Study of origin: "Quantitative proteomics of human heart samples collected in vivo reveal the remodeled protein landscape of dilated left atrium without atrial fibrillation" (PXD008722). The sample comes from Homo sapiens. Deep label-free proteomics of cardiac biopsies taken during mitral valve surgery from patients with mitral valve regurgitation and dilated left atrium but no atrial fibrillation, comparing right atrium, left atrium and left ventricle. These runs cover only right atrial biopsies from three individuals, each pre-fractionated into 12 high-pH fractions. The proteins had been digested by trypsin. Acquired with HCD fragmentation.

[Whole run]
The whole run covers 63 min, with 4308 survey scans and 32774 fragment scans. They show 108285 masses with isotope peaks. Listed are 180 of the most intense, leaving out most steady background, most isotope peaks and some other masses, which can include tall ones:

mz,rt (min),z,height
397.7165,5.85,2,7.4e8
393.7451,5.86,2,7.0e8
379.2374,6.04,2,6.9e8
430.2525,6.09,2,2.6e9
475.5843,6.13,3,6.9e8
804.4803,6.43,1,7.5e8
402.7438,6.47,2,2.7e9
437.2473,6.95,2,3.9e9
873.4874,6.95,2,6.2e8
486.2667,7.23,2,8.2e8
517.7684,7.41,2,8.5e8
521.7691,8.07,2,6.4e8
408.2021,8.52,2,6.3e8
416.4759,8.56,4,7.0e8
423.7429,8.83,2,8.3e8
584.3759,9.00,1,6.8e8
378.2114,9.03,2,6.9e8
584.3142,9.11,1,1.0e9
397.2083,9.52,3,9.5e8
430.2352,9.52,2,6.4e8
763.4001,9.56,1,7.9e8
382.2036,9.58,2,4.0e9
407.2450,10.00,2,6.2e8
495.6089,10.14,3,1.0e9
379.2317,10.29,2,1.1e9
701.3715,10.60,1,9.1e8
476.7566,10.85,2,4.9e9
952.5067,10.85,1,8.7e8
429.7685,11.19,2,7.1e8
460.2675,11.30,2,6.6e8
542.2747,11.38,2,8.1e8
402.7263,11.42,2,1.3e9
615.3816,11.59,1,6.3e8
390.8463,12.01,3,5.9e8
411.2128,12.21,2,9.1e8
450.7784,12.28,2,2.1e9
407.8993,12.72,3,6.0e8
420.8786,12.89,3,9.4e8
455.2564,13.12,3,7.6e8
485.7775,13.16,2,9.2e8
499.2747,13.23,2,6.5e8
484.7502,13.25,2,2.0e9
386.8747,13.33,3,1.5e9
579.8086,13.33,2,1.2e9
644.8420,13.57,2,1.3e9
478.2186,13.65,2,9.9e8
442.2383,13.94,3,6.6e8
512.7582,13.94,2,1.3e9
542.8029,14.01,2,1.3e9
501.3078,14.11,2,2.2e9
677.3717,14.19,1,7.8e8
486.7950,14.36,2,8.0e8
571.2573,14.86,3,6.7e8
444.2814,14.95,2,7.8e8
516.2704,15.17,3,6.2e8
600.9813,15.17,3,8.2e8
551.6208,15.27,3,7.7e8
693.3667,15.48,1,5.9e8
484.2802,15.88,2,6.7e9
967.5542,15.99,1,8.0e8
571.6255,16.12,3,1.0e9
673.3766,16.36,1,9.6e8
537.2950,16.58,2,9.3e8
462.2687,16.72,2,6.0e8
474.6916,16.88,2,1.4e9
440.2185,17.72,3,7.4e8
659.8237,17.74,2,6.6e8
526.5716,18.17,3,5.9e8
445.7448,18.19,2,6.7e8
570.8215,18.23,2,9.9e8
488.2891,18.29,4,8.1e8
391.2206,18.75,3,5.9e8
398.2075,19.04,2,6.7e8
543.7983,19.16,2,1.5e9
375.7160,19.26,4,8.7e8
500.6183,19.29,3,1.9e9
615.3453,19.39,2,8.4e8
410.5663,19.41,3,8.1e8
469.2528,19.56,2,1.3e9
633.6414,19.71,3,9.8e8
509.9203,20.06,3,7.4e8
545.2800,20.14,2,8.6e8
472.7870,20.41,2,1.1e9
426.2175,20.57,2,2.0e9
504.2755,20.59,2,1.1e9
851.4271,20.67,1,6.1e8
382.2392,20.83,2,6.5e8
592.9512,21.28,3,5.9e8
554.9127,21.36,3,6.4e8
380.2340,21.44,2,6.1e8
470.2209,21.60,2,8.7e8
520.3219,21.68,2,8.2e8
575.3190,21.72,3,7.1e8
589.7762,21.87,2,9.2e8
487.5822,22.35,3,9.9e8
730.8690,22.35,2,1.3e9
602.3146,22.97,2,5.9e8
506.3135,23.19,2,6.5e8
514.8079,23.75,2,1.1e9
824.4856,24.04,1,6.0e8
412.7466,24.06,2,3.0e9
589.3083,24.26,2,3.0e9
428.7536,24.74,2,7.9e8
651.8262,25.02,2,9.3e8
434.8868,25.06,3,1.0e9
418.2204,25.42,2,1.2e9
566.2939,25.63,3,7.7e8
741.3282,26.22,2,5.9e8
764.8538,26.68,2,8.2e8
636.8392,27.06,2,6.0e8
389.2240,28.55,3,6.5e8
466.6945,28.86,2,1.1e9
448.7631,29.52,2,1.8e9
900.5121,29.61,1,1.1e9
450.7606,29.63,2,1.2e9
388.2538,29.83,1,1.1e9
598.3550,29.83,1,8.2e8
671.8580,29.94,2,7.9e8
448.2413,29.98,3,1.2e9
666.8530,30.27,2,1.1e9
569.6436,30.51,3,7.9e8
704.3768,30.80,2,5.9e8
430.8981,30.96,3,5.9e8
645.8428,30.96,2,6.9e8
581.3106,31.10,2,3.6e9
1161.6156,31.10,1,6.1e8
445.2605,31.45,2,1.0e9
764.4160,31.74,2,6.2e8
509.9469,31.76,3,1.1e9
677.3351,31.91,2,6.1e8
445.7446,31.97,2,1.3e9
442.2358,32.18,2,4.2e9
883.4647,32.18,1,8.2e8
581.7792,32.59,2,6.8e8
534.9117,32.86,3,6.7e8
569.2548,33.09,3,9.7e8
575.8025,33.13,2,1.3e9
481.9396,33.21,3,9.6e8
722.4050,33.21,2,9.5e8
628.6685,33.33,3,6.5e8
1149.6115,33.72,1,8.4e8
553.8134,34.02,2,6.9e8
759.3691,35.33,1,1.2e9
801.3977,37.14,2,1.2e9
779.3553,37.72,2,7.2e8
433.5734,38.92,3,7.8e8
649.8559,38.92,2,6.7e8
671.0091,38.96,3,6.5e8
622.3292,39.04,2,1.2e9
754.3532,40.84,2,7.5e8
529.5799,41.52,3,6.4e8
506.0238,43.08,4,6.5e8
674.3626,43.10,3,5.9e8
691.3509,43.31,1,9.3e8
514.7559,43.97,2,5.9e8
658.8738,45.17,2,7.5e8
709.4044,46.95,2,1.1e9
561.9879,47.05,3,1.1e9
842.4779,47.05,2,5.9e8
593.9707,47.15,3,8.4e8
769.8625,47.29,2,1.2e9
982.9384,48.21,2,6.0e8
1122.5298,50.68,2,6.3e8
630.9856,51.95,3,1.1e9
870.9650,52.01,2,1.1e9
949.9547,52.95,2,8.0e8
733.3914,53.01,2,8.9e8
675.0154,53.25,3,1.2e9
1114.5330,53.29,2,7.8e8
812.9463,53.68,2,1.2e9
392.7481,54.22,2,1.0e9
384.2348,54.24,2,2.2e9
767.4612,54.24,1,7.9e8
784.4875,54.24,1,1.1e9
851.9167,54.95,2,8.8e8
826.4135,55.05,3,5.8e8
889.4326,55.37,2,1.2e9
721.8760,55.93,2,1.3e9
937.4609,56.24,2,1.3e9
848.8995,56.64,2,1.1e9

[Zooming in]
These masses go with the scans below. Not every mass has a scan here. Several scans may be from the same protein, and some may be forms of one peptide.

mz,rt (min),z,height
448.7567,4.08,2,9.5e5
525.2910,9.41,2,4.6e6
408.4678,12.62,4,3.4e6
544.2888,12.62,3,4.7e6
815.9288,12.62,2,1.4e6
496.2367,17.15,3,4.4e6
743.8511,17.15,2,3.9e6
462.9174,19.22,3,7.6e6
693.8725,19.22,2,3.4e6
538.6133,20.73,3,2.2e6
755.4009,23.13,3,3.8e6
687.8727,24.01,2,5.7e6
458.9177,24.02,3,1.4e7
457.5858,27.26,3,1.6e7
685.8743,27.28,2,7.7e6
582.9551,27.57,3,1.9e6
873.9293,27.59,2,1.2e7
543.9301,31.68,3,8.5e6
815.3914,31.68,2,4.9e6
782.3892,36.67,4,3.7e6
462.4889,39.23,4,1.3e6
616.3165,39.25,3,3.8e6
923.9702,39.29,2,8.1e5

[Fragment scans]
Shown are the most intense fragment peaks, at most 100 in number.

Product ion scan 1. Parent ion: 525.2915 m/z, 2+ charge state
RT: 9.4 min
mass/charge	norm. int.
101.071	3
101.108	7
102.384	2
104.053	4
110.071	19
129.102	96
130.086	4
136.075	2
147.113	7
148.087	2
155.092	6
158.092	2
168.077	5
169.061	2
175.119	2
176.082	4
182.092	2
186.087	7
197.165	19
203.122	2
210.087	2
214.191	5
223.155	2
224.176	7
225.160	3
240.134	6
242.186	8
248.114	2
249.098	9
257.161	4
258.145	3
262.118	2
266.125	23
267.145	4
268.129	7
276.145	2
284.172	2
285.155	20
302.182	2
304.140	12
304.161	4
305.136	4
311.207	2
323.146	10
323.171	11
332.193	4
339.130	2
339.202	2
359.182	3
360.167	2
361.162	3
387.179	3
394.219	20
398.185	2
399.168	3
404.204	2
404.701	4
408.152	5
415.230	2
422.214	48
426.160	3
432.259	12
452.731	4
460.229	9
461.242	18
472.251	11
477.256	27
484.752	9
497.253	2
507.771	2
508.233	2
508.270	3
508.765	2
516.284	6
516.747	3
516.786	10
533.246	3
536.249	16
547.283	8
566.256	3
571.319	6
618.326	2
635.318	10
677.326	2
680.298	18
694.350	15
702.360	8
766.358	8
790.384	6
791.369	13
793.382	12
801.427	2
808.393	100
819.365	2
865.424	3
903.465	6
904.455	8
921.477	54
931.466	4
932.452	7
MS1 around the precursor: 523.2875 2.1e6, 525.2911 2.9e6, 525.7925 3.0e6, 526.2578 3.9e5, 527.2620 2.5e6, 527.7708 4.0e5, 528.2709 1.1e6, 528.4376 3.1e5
Best match: KINFDREK
P(correct): 99%
From: Myomesin-3 (MYOM3, Q5VTT5)
Identified fragments: a1 = 101.108, y1-H2O = 129.102, y1-NH3 = 130.086, y1 = 147.113, a2 = 214.191, b2-H2O = 224.176, b2-NH3 = 225.160, b2 = 242.186, y2-H2O = 258.145, b3-NH3 = 339.202, y6++ = 404.701, y3-NH3 = 415.230, y3 = 432.259, y7-NH3++ = 452.731, y7++ = 461.242, prec-H2O++ = 516.284, int. NFDR = 533.246, y4 = 547.283, b5 = 618.326, y5-NH3 = 677.326, y5 = 694.350, y6-H2O = 790.384, y6-NH3 = 791.369, y6 = 808.393, b7 = 903.465, y7-NH3 = 904.455, y7 = 921.477

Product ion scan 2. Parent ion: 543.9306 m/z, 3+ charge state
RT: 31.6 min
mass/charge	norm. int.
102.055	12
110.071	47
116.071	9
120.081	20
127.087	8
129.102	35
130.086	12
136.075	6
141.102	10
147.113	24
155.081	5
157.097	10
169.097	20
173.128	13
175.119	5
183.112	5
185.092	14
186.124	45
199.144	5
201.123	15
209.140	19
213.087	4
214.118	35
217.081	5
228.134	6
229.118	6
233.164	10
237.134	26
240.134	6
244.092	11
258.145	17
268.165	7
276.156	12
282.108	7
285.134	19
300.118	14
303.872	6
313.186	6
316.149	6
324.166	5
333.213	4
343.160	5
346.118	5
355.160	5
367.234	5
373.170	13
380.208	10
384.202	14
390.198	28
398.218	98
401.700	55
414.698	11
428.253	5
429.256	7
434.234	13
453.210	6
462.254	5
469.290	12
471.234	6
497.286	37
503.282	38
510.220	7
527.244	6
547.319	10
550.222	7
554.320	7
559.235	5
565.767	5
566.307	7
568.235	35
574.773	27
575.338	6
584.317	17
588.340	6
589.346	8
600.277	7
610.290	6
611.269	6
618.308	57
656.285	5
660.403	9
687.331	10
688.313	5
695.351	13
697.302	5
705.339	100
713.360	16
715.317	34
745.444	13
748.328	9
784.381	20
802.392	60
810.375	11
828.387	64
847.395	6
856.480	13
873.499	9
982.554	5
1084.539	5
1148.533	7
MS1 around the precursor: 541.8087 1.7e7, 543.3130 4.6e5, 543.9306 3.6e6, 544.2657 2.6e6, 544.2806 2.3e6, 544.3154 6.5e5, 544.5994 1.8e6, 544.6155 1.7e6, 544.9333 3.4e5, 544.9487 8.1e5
Best match: LFHVSEDPSDLNEK
P(correct): 99%
From: Glycogen debranching enzyme (AGL, P35573)
Identified fragments: immonium E = 102.055, immonium H = 110.071, immonium F = 120.081, y1-H2O = 129.102, y1-NH3 = 130.086, y1 = 147.113, int. PS-CO = 157.097, int. PS = 185.092, int. DL-CO = 201.123, int. HV-CO = 209.140, int. DP = 213.087, int. SE = 217.081, int. LN = 228.134, int. DL = 229.118, a2 = 233.164, int. HV = 237.134, int. NE = 244.092, y2-H2O = 258.145, y2 = 276.156, int. DPS-H2O = 282.108, int. FH = 285.134, int. DPS = 300.118, int. VSE = 316.149, int. HVS = 324.166, int. DLN = 343.160, y3-NH3 = 373.170, b3-H2O = 380.208, int. FHV = 384.202, y3 = 390.198, b3 = 398.218, y7++ = 401.700, b7++ = 414.698, int. HVSE = 453.210, a4 = 469.290, int. FHVS = 471.234, b4 = 497.286, y4 = 503.282, int. PSDLN = 527.244, b5-H2O = 566.307, b5 = 584.317, y5 = 618.308, int. PSDLNE = 656.285, y6-H2O = 687.331, y6-NH3 = 688.313, b6-H2O = 695.351, y6 = 705.339, b6 = 713.360, y7-H2O = 784.381, y7 = 802.392, b7-H2O = 810.375, b7 = 828.387
Likely co-fragmented peptide: VNVVAPGFVHTDM[Oxidation]TK [z=3] - b2 = 214.118, b3 = 313.186, y4 = 510.220, y5 = 611.269, y6 = 748.328, y7 = 847.395, y10 = 1148.533

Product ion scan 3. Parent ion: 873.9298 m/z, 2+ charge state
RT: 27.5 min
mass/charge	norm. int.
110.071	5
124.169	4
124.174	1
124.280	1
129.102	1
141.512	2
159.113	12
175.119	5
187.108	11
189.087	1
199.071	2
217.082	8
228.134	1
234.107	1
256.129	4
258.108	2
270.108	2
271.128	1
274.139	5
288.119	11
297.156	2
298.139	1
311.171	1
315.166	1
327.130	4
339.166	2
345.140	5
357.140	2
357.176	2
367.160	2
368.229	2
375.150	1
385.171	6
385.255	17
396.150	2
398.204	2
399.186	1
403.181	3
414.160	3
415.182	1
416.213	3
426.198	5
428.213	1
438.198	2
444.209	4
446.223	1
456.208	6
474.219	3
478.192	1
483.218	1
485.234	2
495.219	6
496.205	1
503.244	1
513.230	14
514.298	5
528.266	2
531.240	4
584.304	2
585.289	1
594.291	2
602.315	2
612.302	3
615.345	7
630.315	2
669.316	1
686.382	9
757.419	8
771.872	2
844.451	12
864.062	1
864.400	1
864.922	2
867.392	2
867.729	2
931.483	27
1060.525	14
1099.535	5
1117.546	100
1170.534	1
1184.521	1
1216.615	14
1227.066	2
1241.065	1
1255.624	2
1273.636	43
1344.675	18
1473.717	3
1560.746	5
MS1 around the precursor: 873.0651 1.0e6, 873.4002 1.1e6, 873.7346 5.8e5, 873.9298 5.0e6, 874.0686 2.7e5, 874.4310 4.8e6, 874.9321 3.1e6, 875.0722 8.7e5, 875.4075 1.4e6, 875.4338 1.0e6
Best match: SVSEAGVGESSAATEPIR
P(correct): 99%
From: Myomesin-3 (MYOM3, Q5VTT5)
Identified fragments: a2 = 159.113, y1 = 175.119, b2 = 187.108, int. SE-CO = 189.087, int. SE-H2O = 199.071, int. SE = 217.082, int. AGV = 228.134, b3-H2O = 256.129, int. EAG = 258.108, int. SEA-H2O = 270.108, b3 = 274.139, int. SEA = 288.119, int. SEAG = 345.140, int. EAGV = 357.176, y3-NH3 = 368.229, int. ESSA = 375.150, b4-H2O = 385.171, y3 = 385.255, int. ATEP = 399.186, b4 = 403.181, a5 = 446.223, b5-H2O = 456.208, b5 = 474.219, a6 = 503.244, b6-H2O = 513.230, y4 = 514.298, b6 = 531.240, a7 = 602.315, b7-H2O = 612.302, y5 = 615.345, b7 = 630.315, b8-H2O = 669.316, y6 = 686.382, y7 = 757.419, y16-H2O++ = 771.872, y8 = 844.451, prec-H2O++ = 864.922, y9 = 931.483, y10 = 1060.525, y11-H2O = 1099.535, y11 = 1117.546, y12 = 1216.615, y13-H2O = 1255.624, y13 = 1273.636, y14 = 1344.675, y15 = 1473.717, y16 = 1560.746

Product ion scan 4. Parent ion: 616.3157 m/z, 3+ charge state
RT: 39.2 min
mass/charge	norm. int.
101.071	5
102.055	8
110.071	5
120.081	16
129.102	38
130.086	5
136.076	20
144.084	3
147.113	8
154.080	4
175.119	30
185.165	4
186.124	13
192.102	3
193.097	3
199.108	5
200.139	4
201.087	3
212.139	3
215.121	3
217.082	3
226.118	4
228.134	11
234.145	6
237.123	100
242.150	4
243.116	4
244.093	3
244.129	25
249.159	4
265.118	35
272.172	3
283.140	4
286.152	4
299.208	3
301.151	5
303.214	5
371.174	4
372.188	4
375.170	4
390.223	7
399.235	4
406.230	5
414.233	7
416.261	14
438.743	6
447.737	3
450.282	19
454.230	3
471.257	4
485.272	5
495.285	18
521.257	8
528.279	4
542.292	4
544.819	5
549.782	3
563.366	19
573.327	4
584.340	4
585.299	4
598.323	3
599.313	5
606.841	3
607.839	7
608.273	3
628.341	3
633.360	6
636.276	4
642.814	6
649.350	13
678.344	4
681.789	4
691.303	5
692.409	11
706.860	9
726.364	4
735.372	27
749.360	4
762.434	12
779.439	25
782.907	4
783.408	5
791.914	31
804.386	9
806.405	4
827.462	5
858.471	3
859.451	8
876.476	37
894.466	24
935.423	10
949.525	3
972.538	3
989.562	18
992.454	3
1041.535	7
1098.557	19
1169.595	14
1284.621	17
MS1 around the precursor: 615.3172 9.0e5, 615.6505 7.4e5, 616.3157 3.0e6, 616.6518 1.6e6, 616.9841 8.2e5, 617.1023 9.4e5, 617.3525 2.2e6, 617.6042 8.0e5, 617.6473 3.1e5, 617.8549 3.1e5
Best match: TYLGKDAGFDSEIFKR
P(correct): 99%
From: Myomesin-3 (MYOM3, Q5VTT5)
Identified fragments: immonium E = 102.055, immonium F = 120.081, immonium Y = 136.076, y1 = 175.119, int. GK = 186.124, int. SE = 217.082, a2 = 237.123, int. DAG = 244.093, int. KD = 244.129, b2 = 265.118, int. LGK = 299.208, int. GKD = 301.151, y2 = 303.214, int. GKDA = 372.188, y6++ = 390.223, int. LGKD = 414.233, y7++ = 447.737, y3 = 450.282, y14+++ = 528.279, y9++ = 549.782, y4 = 563.366, y10++ = 585.299, y11++ = 642.814, b6 = 678.344, y5 = 692.409, y12++ = 706.860, y13-H2O++ = 726.364, y13++ = 735.372, y6 = 779.439, y14-H2O++ = 782.907, y14-NH3++ = 783.408, y14++ = 791.914, b8 = 806.405, y7 = 894.466, y8 = 1041.535, y9 = 1098.557, y10 = 1169.595, y11 = 1284.621

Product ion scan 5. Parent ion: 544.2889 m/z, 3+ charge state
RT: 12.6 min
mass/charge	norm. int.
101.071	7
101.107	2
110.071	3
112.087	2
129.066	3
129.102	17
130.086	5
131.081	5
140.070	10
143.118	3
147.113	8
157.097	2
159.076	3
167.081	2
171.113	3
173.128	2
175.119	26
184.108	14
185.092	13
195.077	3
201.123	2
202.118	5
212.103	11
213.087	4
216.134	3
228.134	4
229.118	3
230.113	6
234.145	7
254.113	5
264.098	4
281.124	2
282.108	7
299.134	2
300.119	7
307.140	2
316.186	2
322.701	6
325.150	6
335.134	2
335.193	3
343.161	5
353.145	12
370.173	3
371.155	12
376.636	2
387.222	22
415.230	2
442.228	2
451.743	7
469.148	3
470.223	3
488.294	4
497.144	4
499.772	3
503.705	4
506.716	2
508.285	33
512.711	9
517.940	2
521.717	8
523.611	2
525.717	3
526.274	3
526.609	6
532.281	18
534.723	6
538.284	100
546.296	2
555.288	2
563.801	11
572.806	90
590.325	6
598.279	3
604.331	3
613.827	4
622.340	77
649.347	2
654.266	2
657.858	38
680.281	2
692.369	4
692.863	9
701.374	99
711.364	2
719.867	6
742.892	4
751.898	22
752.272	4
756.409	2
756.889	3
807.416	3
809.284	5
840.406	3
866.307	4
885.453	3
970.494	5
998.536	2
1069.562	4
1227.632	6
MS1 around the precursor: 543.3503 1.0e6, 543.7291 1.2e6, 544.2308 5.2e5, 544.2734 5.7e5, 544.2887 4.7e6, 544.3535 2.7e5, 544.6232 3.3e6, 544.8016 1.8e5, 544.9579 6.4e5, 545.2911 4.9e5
Best match: QTSAVELEERGQKR
P(correct): 99%
From: Myomesin-3 (MYOM3, Q5VTT5)
Identified fragments: a1 = 101.071, immonium K = 101.107, immonium R-NH3 = 112.087, int. SA-CO = 131.081, int. AV-CO = 143.118, int. SA = 159.076, int. AV = 171.113, y1 = 175.119, int. VE-CO = 201.123, a2 = 202.118, b2-H2O = 212.103, b2-NH3 = 213.087, int. VE = 229.118, b2 = 230.113, b3-H2O = 299.134, b3-NH3 = 300.119, y5++ = 322.701, b4-H2O = 370.173, b4-NH3 = 371.155, y6++ = 387.222, y7++ = 451.743, b5-NH3 = 470.223, y4 = 488.294, y8-NH3++ = 499.772, y8++ = 508.285, prec-H2O+++ = 538.284, y9-H2O++ = 563.801, y9++ = 572.806, b6-H2O = 598.279, y10-NH3++ = 613.827, y10++ = 622.340, y11-NH3++ = 649.347, y11++ = 657.858, y12-H2O++ = 692.369, y12-NH3++ = 692.863, y12++ = 701.374, b7-H2O = 711.364, b13-H2O++ = 719.867, y13-H2O++ = 742.892, y13++ = 751.898, y6-NH3 = 756.409, b8-H2O = 840.406, y7-NH3 = 885.453, y8-NH3 = 998.536

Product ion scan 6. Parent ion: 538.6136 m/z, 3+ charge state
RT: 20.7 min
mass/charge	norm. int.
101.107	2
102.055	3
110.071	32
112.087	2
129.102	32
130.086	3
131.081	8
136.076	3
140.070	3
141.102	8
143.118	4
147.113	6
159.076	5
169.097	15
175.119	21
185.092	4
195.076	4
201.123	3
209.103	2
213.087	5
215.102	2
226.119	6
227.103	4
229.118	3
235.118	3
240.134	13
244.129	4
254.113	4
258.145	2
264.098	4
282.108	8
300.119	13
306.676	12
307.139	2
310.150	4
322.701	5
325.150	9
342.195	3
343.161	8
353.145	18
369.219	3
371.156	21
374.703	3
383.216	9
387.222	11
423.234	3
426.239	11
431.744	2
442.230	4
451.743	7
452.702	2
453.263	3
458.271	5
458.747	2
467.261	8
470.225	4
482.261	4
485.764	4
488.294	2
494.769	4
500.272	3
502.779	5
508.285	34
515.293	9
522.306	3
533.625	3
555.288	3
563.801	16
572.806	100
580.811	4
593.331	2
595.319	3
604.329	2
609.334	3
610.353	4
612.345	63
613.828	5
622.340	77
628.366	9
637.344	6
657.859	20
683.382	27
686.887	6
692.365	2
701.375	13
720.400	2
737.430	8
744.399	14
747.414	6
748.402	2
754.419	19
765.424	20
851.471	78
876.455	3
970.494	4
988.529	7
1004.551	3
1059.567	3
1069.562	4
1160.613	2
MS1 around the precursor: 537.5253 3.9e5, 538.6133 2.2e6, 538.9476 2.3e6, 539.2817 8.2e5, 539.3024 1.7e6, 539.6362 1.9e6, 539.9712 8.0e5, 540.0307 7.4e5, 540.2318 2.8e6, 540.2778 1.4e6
Compared with scan 5, the neutral mass is about 17.03 Da lighter. Recurring here: scan 5's y5++, y6++, y7++, y8++, y9++, y10++, y11++ and y12++. Moved by the same mass: that scan's b2 to 213.087.
Best match: [Gln->pyro-Glu]-QTSAVELEERGQKR
P(correct): 99%
From: Myomesin-3 (MYOM3, Q5VTT5)
Identified fragments: immonium K = 101.107, immonium E = 102.055, immonium R-NH3 = 112.087, y1 = 175.119, a2 = 185.092, b2-H2O = 195.076, b2 = 213.087, int. SAV-H2O = 240.134, int. SAV = 258.145, b3-H2O = 282.108, b3 = 300.119, y5++ = 322.701, a4 = 343.161, b4-H2O = 353.145, b4 = 371.156, y6++ = 387.222, a5 = 442.230, y7++ = 451.743, b5 = 470.225, y4 = 488.294, y8++ = 508.285, y9-H2O++ = 563.801, y9++ = 572.806, y10-NH3++ = 613.828, y10++ = 622.340, y11++ = 657.859, y12-H2O++ = 692.365, y12++ = 701.375
Likely co-fragmented peptide: KDVLTAHPAAPGPVSR [z=3] - b2 = 244.129, y4 = 458.271, y5 = 515.293, y6 = 612.345, b6 = 628.366, y7 = 683.382, y8 = 754.419, b7 = 765.424, y9 = 851.471, y10 = 988.529, b10 = 1004.551, y11 = 1059.567, y12 = 1160.613

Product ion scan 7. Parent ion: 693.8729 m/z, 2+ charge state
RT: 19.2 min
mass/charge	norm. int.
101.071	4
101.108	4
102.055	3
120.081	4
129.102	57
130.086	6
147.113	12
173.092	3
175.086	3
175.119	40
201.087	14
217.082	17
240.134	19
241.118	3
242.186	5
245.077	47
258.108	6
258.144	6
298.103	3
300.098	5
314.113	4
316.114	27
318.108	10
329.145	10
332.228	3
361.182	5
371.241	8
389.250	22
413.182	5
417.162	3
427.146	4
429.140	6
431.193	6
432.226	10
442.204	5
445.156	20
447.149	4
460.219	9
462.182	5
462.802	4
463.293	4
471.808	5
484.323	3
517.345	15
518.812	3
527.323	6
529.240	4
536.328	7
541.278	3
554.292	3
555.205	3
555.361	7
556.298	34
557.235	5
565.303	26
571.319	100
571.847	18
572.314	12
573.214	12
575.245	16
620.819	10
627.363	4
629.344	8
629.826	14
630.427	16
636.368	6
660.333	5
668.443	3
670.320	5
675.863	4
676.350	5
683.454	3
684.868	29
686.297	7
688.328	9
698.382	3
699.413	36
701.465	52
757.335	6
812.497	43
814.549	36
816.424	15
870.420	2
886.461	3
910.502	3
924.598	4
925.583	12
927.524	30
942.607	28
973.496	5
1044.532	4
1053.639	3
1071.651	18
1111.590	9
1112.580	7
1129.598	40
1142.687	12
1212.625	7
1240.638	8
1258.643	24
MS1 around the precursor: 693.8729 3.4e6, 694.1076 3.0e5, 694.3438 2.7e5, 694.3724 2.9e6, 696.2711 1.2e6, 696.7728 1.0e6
Best match: KEW[Oxidation]DLKPIADR
P(correct): 90%
From: Delta-1-pyrroline-5-carboxylate dehydrogenase, mitochondrial (ALDH4A1, P30038)
Identified fragments: a1 = 101.108, immonium E = 102.055, y1 = 175.119, b2-H2O = 240.134, b2-NH3 = 241.118, int. LK = 242.186, b2 = 258.144, int. W[Oxidation]D = 318.108, y3 = 361.182, int. EW[Oxidation]D-H2O = 429.140, int. W[Oxidation]DL = 431.193, a3 = 432.226, b3-H2O = 442.204, int. EW[Oxidation]D = 447.149, b3 = 460.219, y5-NH3 = 554.292, y9-H2O++ = 556.298, b4-H2O = 557.235, y9++ = 565.303, y5 = 571.319, b4 = 575.245, y10-H2O++ = 620.819, y10++ = 629.826, a5 = 660.333, b5-H2O = 670.320, prec-H2O++ = 684.868, b5 = 688.328, y6 = 699.413, y7 = 812.497, b6 = 816.424, y8-NH3 = 910.502, y8 = 927.524, y9-H2O = 1111.590, y9-NH3 = 1112.580, y9 = 1129.598, b10 = 1212.625, y10-H2O = 1240.638, y10 = 1258.643

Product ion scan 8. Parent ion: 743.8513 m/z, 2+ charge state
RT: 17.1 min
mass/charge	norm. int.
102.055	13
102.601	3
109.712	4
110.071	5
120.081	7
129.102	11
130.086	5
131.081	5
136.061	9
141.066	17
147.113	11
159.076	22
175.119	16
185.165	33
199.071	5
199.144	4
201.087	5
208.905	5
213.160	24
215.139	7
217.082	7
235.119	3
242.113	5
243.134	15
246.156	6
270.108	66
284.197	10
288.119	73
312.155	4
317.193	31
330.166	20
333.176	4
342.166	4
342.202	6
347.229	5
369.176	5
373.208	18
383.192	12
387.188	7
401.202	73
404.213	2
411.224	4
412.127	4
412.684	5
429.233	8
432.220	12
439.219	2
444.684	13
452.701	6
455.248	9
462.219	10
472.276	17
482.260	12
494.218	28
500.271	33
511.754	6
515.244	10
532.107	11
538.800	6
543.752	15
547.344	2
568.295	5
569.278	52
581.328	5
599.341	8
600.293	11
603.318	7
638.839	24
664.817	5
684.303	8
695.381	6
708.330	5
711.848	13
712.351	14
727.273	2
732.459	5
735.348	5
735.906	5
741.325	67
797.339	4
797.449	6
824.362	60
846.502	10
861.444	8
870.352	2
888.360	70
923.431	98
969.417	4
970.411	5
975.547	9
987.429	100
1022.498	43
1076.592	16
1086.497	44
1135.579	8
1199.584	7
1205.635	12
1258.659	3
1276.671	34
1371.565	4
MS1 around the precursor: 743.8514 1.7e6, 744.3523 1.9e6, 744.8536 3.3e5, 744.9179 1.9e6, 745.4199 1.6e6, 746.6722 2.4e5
Best match: ASELVVM[Oxidation]GDHDAAR
P(correct): 99%
From: Myomesin-3 (MYOM3, Q5VTT5)
Identified fragments: immonium E = 102.055, immonium H = 110.071, a2 = 131.081, b2-H2O = 141.066, b2 = 159.076, y1 = 175.119, int. LV-CO = 185.165, int. SE-H2O = 199.071, int. VV = 199.144, int. LV = 213.160, int. EL-CO = 215.139, int. SE = 217.082, int. EL = 243.134, y2 = 246.156, b3-H2O = 270.108, b3 = 288.119, int. SEL-H2O = 312.155, y3 = 317.193, int. SEL = 330.166, int. ELV = 342.202, a4 = 373.208, b4-H2O = 383.192, b4 = 401.202, y8-CH4SO++ = 412.684, int. SELV = 429.233, y4 = 432.220, y8++ = 444.684, y9-CH4SO++ = 462.219, a5 = 472.276, b5-H2O = 482.260, y9++ = 494.218, b5 = 500.271, y10-CH4SO++ = 511.754, y10++ = 543.752, y11-CH4SO++ = 568.295, y5 = 569.278, b6-H2O = 581.328, b6 = 599.341, y11++ = 600.293, y12++ = 664.817, y6 = 684.303, y13++ = 708.330, prec-CH4SO++ = 711.848, prec-CH4SO++ 13C = 712.351, y7 = 741.325, y8-CH4SO = 824.362, y8-H2O = 870.352, y8 = 888.360, y9-CH4SO = 923.431, y9-H2O = 969.417, y9-NH3 = 970.411, y9 = 987.429, y10-CH4SO = 1022.498, y10 = 1086.497, y11-CH4SO = 1135.579, y11 = 1199.584

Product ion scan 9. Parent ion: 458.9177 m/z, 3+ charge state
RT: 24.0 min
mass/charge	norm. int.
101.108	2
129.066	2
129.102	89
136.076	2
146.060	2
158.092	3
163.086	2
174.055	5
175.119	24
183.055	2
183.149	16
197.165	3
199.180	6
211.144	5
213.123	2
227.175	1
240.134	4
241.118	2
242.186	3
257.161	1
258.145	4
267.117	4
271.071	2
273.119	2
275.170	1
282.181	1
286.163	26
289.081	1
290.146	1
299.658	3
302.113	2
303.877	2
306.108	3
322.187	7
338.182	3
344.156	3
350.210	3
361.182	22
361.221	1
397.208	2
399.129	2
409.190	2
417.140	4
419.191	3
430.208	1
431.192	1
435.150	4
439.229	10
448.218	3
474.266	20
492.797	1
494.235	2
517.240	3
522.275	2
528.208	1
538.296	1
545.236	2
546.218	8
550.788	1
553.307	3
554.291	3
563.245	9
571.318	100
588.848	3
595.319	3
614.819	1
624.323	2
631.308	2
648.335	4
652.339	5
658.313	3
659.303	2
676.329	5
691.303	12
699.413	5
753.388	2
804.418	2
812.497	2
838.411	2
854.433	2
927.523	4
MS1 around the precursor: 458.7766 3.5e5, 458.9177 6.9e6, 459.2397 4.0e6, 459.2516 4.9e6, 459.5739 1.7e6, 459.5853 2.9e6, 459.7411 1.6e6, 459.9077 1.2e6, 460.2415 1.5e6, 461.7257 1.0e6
Relative to scan 7, this peptide measures about 12.00 Da lighter. Shared peaks include scan 7's b2, y1, y3, y5, y6, y7 and y8. Moved by the same mass: that scan's b3 to 448.218, b4 to 563.245, b5 to 676.329, b6 to 804.418.
Best match: KEW[Trp->Kynurenin]DLKPIADR
P(correct): 90%
From: Delta-1-pyrroline-5-carboxylate dehydrogenase, mitochondrial (ALDH4A1, P30038)
Identified fragments: a1 = 101.108, y1-NH3 = 158.092, y1 = 175.119, int. PI-CO = 183.149, int. PI = 211.144, b2-H2O = 240.134, b2-NH3 = 241.118, int. LK = 242.186, b2 = 258.145, y2-NH3 = 273.119, int. PIA = 282.181, y5++ = 286.163, y2 = 290.146, int. W[Trp->Kynurenin]D = 306.108, y3-NH3 = 344.156, y6++ = 350.210, y3 = 361.182, int. PIAD = 397.208, int. EW[Trp->Kynurenin]D-H2O = 417.140, int. W[Trp->Kynurenin]DL = 419.191, b3-H2O = 430.208, b3-NH3 = 431.192, int. EW[Trp->Kynurenin]D = 435.150, b3 = 448.218, y4 = 474.266, b4-H2O = 545.236, b4-NH3 = 546.218, y9-NH3++ = 550.788, y5-H2O = 553.307, y5-NH3 = 554.291, b4 = 563.245, y5 = 571.318, y10-H2O++ = 614.819, a5 = 648.335, b5-H2O = 658.313, b5-NH3 = 659.303, b5 = 676.329, y6 = 699.413, b6 = 804.418, y7 = 812.497, y8 = 927.523

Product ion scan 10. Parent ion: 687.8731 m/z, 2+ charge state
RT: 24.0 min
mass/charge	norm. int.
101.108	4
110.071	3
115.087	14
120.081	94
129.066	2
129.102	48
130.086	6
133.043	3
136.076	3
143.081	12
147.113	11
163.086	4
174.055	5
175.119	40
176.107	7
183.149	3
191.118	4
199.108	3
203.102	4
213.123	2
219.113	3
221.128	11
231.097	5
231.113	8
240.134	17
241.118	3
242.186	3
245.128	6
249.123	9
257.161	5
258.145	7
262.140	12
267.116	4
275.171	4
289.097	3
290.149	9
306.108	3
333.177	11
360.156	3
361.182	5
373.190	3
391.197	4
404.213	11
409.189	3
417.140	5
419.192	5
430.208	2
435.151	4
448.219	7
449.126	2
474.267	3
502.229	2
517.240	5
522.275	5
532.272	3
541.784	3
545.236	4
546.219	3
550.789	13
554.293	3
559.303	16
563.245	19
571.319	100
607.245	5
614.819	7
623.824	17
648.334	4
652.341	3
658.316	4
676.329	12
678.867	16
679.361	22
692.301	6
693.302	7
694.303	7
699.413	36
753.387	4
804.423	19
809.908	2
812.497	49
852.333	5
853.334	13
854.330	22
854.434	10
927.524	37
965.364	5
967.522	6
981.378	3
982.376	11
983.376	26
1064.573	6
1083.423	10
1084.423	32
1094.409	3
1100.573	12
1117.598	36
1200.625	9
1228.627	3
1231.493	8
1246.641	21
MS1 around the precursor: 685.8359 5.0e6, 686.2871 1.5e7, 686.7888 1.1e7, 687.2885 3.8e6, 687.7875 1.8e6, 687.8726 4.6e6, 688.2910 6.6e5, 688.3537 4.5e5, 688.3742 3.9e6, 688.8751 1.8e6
Same neutral mass as scan 9, at another charge and at about the same time. Shared peaks include scan 9's y1, y2, y3, y4, y5, y6, y7 and y8.
Best match: KEW[Trp->Kynurenin]DLKPIADR
P(correct): 90%
From: Delta-1-pyrroline-5-carboxylate dehydrogenase, mitochondrial (ALDH4A1, P30038)
Identified fragments: a1 = 101.108, y1 = 175.119, b2-H2O = 240.134, b2-NH3 = 241.118, int. LK = 242.186, b2 = 258.145, y2 = 290.149, int. W[Trp->Kynurenin]D = 306.108, y3 = 361.182, int. EW[Trp->Kynurenin]D-H2O = 417.140, int. W[Trp->Kynurenin]DL = 419.192, b3-H2O = 430.208, int. EW[Trp->Kynurenin]D = 435.151, b3 = 448.219, y4 = 474.267, b4-H2O = 545.236, b4-NH3 = 546.219, y9-NH3++ = 550.789, y5-NH3 = 554.293, y9++ = 559.303, b4 = 563.245, y5 = 571.319, y10-H2O++ = 614.819, y10++ = 623.824, a5 = 648.334, b5-H2O = 658.316, b5 = 676.329, prec-H2O++ = 678.867, prec-NH3++ = 679.361, y6 = 699.413, b6 = 804.423, y7 = 812.497, y8 = 927.524, y9-NH3 = 1100.573, y9 = 1117.598, b10 = 1200.625, y10-H2O = 1228.627, y10 = 1246.641

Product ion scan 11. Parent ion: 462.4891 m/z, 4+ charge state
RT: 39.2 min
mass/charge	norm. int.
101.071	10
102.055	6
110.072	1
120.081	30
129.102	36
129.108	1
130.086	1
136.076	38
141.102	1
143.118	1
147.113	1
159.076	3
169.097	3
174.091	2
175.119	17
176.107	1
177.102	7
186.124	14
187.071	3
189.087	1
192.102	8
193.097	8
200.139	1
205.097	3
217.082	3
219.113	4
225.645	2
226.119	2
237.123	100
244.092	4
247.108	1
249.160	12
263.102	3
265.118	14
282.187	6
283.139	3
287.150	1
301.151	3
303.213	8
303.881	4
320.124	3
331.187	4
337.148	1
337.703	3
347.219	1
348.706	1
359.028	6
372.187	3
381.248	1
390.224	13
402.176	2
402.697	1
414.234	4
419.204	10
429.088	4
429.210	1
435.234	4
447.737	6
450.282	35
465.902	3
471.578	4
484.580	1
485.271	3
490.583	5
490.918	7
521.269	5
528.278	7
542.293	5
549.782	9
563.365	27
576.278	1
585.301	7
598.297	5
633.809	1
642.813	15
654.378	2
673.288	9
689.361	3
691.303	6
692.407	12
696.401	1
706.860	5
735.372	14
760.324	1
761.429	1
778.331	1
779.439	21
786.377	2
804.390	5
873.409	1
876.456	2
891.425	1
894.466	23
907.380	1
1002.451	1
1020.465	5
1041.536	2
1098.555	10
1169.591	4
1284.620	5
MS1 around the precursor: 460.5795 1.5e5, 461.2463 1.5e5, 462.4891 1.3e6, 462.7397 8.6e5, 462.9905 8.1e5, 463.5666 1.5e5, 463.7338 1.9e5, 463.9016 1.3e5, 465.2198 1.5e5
The same neutral mass as scan 4, in a different charge state and at about the same time. The peaks in common include scan 4's y9++, y10, y10++, y11, y11++, y12++, y13++ and y14+++.
Best match: TYLGKDAGFDSEIFKR
P(correct): 99%
From: Myomesin-3 (MYOM3, Q5VTT5)
Identified fragments: immonium E = 102.055, immonium F = 120.081, immonium Y = 136.076, int. DA-CO = 159.076, y1 = 175.119, int. GF-CO = 177.102, int. GK = 186.124, int. DA = 187.071, int. SE-CO = 189.087, int. GF = 205.097, int. SE = 217.082, y3++ = 225.645, a2 = 237.123, int. DAG = 244.092, b2-H2O = 247.108, int. FD = 263.102, b2 = 265.118, y4++ = 282.187, int. GKD = 301.151, y2 = 303.213, int. GFD = 320.124, y5-H2O++ = 337.703, int. GKDA = 372.187, y6++ = 390.224, int. LGKD = 414.234, y7++ = 447.737, y3 = 450.282, y12+++ = 471.578, y13+++ = 490.583, y13+++ 13C = 490.918, y8++ = 521.269, y14+++ = 528.278, y9++ = 549.782, y4 = 563.365, y10++ = 585.301, y11-H2O++ = 633.809, y11++ = 642.813, y5 = 692.407, y12++ = 706.860, y13++ = 735.372, y6-H2O = 761.429, y6 = 779.439, y7-H2O = 876.456, y7 = 894.466, y8 = 1041.536, y9 = 1098.555, y10 = 1169.591, y11 = 1284.620

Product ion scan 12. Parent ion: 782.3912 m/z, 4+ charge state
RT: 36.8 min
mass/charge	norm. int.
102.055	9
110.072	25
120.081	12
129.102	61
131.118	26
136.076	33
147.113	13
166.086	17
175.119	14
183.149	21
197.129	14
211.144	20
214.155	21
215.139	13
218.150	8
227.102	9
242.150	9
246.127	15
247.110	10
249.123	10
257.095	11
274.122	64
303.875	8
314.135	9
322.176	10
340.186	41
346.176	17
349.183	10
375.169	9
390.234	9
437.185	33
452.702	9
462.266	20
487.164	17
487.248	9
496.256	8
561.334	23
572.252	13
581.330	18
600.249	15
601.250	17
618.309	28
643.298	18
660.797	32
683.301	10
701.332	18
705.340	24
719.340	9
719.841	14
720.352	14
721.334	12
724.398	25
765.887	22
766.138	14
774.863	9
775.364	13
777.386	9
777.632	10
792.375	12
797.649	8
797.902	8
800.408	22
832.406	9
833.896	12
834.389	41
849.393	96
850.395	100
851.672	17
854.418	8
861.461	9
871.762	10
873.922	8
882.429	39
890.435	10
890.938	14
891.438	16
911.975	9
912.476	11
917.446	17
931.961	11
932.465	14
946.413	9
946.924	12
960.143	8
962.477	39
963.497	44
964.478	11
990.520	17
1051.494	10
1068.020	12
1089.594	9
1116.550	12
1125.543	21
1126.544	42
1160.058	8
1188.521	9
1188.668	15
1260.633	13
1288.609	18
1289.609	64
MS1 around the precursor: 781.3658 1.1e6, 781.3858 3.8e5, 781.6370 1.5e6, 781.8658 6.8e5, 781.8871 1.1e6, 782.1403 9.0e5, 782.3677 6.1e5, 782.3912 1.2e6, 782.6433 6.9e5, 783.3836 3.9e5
Best match: QLPLEPESPSGQVGPRPAPPQEESPSSEAK with an M+1 precursor
P(correct): 90%
From: MAP7 domain-containing protein 1 (MAP7D1, Q3KQU3)
Identified fragments: immonium E = 102.055, y1-H2O = 129.102, y1 = 147.113, a2 = 214.155, y2 = 218.150, b2 = 242.150, b3-NH3 = 322.176, b5 = 581.330, y6 = 618.309, y12++ = 643.298, y7 = 705.340, prec-H2O++++ = 777.632, y8 = 834.389, y17-NH3++ = 873.922, y17++ = 882.429, b18-H2O++ = 911.975, b18-NH3++ = 912.476, y18++ = 931.961, y18++ 13C = 932.465, y21++ = 1068.020, y22++ = 1116.550, y23++ = 1160.058

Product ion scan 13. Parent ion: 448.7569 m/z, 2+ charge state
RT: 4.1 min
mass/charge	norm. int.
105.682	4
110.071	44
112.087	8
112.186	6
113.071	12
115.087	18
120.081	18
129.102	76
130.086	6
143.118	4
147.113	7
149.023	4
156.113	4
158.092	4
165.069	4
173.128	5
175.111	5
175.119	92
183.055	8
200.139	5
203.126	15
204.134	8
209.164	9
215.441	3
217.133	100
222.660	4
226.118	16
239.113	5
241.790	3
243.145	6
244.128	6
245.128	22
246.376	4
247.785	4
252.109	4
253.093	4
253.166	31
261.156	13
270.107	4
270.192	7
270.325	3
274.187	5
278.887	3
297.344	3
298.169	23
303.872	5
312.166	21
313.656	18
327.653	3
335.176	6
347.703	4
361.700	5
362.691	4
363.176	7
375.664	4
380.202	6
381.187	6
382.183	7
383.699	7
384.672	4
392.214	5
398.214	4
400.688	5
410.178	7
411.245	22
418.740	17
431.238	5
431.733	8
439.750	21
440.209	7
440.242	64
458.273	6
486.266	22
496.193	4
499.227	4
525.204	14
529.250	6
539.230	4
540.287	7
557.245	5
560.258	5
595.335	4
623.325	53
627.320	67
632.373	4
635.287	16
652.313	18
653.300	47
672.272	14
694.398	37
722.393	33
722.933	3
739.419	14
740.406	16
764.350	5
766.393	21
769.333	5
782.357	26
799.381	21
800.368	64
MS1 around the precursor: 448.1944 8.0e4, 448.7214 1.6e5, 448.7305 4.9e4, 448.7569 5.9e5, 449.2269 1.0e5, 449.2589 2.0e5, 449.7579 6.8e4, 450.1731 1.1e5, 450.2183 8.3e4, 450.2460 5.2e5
Best match: LRSEHVR
P(correct): 99%
From: Adenylate cyclase type 5 (ADCY5, O95622)
Identified fragments: immonium H = 110.071, immonium R-NH3 = 112.087, y1-NH3 = 158.092, y1 = 175.119, b2-NH3 = 253.166, b2 = 270.192, y2 = 274.187, b5++ = 312.166, b6++ = 361.700, y6-NH3++ = 383.699, y6++ = 392.214, y3 = 411.245, prec-H2O++ = 439.750, prec-NH3++ = 440.242, a4 = 458.273, b4 = 486.266, y4 = 540.287, b5 = 623.325, y5 = 627.320, a6 = 694.398, b6 = 722.393, y6-NH3 = 766.393

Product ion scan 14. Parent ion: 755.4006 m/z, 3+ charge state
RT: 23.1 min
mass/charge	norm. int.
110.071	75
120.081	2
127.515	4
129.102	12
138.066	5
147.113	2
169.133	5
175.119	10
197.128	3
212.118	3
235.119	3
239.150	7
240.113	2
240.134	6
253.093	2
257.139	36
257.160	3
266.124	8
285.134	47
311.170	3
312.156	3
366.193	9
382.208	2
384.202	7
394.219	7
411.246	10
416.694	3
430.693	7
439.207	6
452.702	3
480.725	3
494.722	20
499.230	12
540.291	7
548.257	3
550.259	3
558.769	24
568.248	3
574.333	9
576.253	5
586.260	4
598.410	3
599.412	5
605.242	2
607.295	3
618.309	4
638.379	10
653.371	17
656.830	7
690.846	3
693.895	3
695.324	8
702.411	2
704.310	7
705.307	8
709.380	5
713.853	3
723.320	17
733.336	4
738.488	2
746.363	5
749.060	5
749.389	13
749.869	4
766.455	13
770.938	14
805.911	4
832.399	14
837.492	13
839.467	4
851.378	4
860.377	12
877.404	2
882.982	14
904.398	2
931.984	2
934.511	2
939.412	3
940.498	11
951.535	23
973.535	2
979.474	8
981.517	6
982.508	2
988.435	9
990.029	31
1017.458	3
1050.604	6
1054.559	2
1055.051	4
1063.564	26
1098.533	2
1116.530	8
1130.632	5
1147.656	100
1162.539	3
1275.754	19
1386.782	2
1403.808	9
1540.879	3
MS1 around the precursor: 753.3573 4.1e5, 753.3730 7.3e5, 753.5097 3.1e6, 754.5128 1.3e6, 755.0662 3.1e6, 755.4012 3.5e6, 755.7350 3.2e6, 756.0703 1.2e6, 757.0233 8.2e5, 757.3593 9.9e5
Best match: HFVDSHHQKPVNAIIEHVR with an M+1 precursor
P(correct): 90%
From: Staphylococcal nuclease domain-containing protein 1 (SND1, Q7KZF4)
Identified fragments: immonium H = 110.071, immonium F = 120.081, int. PV-CO = 169.133, y1 = 175.119, int. PV = 197.128, a2 = 257.139, y2-NH3 = 257.160, int. HQ = 266.124, b2 = 285.134, int. PVN = 311.170, b3-H2O = 366.193, int. PVNA = 382.208, b3 = 384.202, y3-NH3 = 394.219, y3 = 411.246, b7++ = 430.693, b8++ = 494.722, b4 = 499.230, y4 = 540.291, b9-NH3++ = 550.259, b9++ = 558.769, b5-H2O = 568.248, y10++ = 574.333, b5 = 586.260, b10++ = 607.295, y11++ = 638.379, y5 = 653.371, b11++ = 656.830, y12-NH3++ = 693.895, a6 = 695.324, y12++ = 702.411, b6-H2O = 705.307, y18+++ = 709.380, b12++ = 713.853, b6 = 723.320, prec-H2O+++ = 749.060, prec-NH3+++ = 749.389, y6 = 766.455, y13++ = 770.938, b14++ = 805.911, y7 = 837.492, y14++ = 839.467, b7 = 860.377, y15++ = 882.982, y16-NH3++ = 931.984, y8-NH3 = 934.511, y16++ = 940.498, y8 = 951.535, y17-NH3++ = 981.517, b8 = 988.435, y17++ = 990.029, y9 = 1050.604, y18-H2O++ = 1054.559, y18-NH3++ = 1055.051, y18++ = 1063.564, b9 = 1116.530, y10-NH3 = 1130.632, y10 = 1147.656, y11 = 1275.754, y12-NH3 = 1386.782, y12 = 1403.808, y13 = 1540.879

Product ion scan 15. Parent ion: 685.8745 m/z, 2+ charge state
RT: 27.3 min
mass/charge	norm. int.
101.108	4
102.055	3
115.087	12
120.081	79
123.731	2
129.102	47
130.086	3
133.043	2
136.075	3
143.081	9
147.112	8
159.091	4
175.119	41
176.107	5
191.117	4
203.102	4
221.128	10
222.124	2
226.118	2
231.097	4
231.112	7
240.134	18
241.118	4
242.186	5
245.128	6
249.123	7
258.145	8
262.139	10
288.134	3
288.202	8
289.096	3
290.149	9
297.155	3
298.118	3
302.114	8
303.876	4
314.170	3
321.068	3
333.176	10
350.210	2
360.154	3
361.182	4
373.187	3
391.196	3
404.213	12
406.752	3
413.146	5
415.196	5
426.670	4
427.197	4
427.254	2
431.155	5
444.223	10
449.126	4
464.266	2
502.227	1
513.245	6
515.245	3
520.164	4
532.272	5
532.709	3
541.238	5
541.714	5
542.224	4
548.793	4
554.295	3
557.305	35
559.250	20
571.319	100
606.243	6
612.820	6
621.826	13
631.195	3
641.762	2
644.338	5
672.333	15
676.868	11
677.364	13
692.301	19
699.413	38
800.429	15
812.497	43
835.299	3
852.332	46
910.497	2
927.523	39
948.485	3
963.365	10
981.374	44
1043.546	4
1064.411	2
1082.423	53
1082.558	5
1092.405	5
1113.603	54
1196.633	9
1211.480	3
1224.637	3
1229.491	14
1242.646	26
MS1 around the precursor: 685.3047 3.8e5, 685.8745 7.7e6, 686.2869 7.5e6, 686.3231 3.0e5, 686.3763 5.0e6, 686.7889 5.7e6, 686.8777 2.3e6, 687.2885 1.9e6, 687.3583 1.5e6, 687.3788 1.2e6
Compared with scan 9, this peptide measures about 4.00 Da lighter. Shared peaks include scan 9's y1, y2, y3, y5, y6, y6++, y7 and y8. Moved by the same mass: that scan's b3 to 444.223, b4 to 559.250, b5 to 672.333, b6 to 800.429.
Best match: KEWDLKPIADR
P(correct): 99%
From: Delta-1-pyrroline-5-carboxylate dehydrogenase, mitochondrial (ALDH4A1, P30038)
Identified fragments: a1 = 101.108, immonium E = 102.055, immonium W = 159.091, y1 = 175.119, b2-H2O = 240.134, b2-NH3 = 241.118, int. LK = 242.186, b2 = 258.145, y2 = 290.149, int. WD = 302.114, y6++ = 350.210, y3 = 361.182, y7++ = 406.752, int. EWD-H2O = 413.146, int. WDL = 415.196, b3-NH3 = 427.197, int. EWD = 431.155, b3 = 444.223, y8++ = 464.266, b4-H2O = 541.238, b4-NH3 = 542.224, y9-NH3++ = 548.793, y5-NH3 = 554.295, y9++ = 557.305, b4 = 559.250, y5 = 571.319, y10-H2O++ = 612.820, y10++ = 621.826, a5 = 644.338, b5 = 672.333, prec-H2O++ = 676.868, prec-NH3++ = 677.364, y6 = 699.413, b6 = 800.429, y7 = 812.497, y8-NH3 = 910.497, y8 = 927.523, y9 = 1113.603, b10 = 1196.633, y10-H2O = 1224.637, y10 = 1242.646

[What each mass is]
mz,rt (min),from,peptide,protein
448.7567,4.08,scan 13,LRSEHVR,ADCY5
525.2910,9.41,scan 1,KINFDREK,MYOM3
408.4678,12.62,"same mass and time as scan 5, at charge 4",QTSAVELEERGQKR,MYOM3
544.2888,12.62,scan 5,QTSAVELEERGQKR,MYOM3
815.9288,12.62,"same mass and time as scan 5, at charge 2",QTSAVELEERGQKR,MYOM3
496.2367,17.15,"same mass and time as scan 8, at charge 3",ASELVVM[Oxidation]GDHDAAR,MYOM3
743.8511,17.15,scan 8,ASELVVM[Oxidation]GDHDAAR,MYOM3
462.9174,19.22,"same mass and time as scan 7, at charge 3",KEW[Oxidation]DLKPIADR,ALDH4A1
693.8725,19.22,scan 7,KEW[Oxidation]DLKPIADR,ALDH4A1
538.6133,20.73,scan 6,[Gln->pyro-Glu]-QTSAVELEERGQKR,MYOM3
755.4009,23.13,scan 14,HFVDSHHQKPVNAIIEHVR with an M+1 precursor,SND1
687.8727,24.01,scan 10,KEW[Trp->Kynurenin]DLKPIADR,ALDH4A1
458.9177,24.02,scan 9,KEW[Trp->Kynurenin]DLKPIADR,ALDH4A1
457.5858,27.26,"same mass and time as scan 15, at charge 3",KEWDLKPIADR,ALDH4A1
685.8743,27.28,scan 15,KEWDLKPIADR,ALDH4A1
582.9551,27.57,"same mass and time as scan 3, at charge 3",SVSEAGVGESSAATEPIR,MYOM3
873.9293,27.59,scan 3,SVSEAGVGESSAATEPIR,MYOM3
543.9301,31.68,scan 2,LFHVSEDPSDLNEK,AGL
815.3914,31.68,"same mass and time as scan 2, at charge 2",LFHVSEDPSDLNEK,AGL
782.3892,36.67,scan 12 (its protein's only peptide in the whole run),QLPLEPESPSGQVGPRPAPPQEESPSSEAK with an M+1 precursor,MAP7D1 (rests on one peptide)
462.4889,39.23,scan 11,TYLGKDAGFDSEIFKR,MYOM3
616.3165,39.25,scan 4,TYLGKDAGFDSEIFKR,MYOM3
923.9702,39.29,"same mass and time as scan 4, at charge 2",TYLGKDAGFDSEIFKR,MYOM3

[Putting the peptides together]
- Scans 1, 3, 4, 5, 6, 8 and 11: 5 peptides of Myomesin-3 (MYOM3, Q5VTT5). These scans cover residues 88-101, 249-264, 461-474, 675-692 and 1053-1060 of its 1437 residues.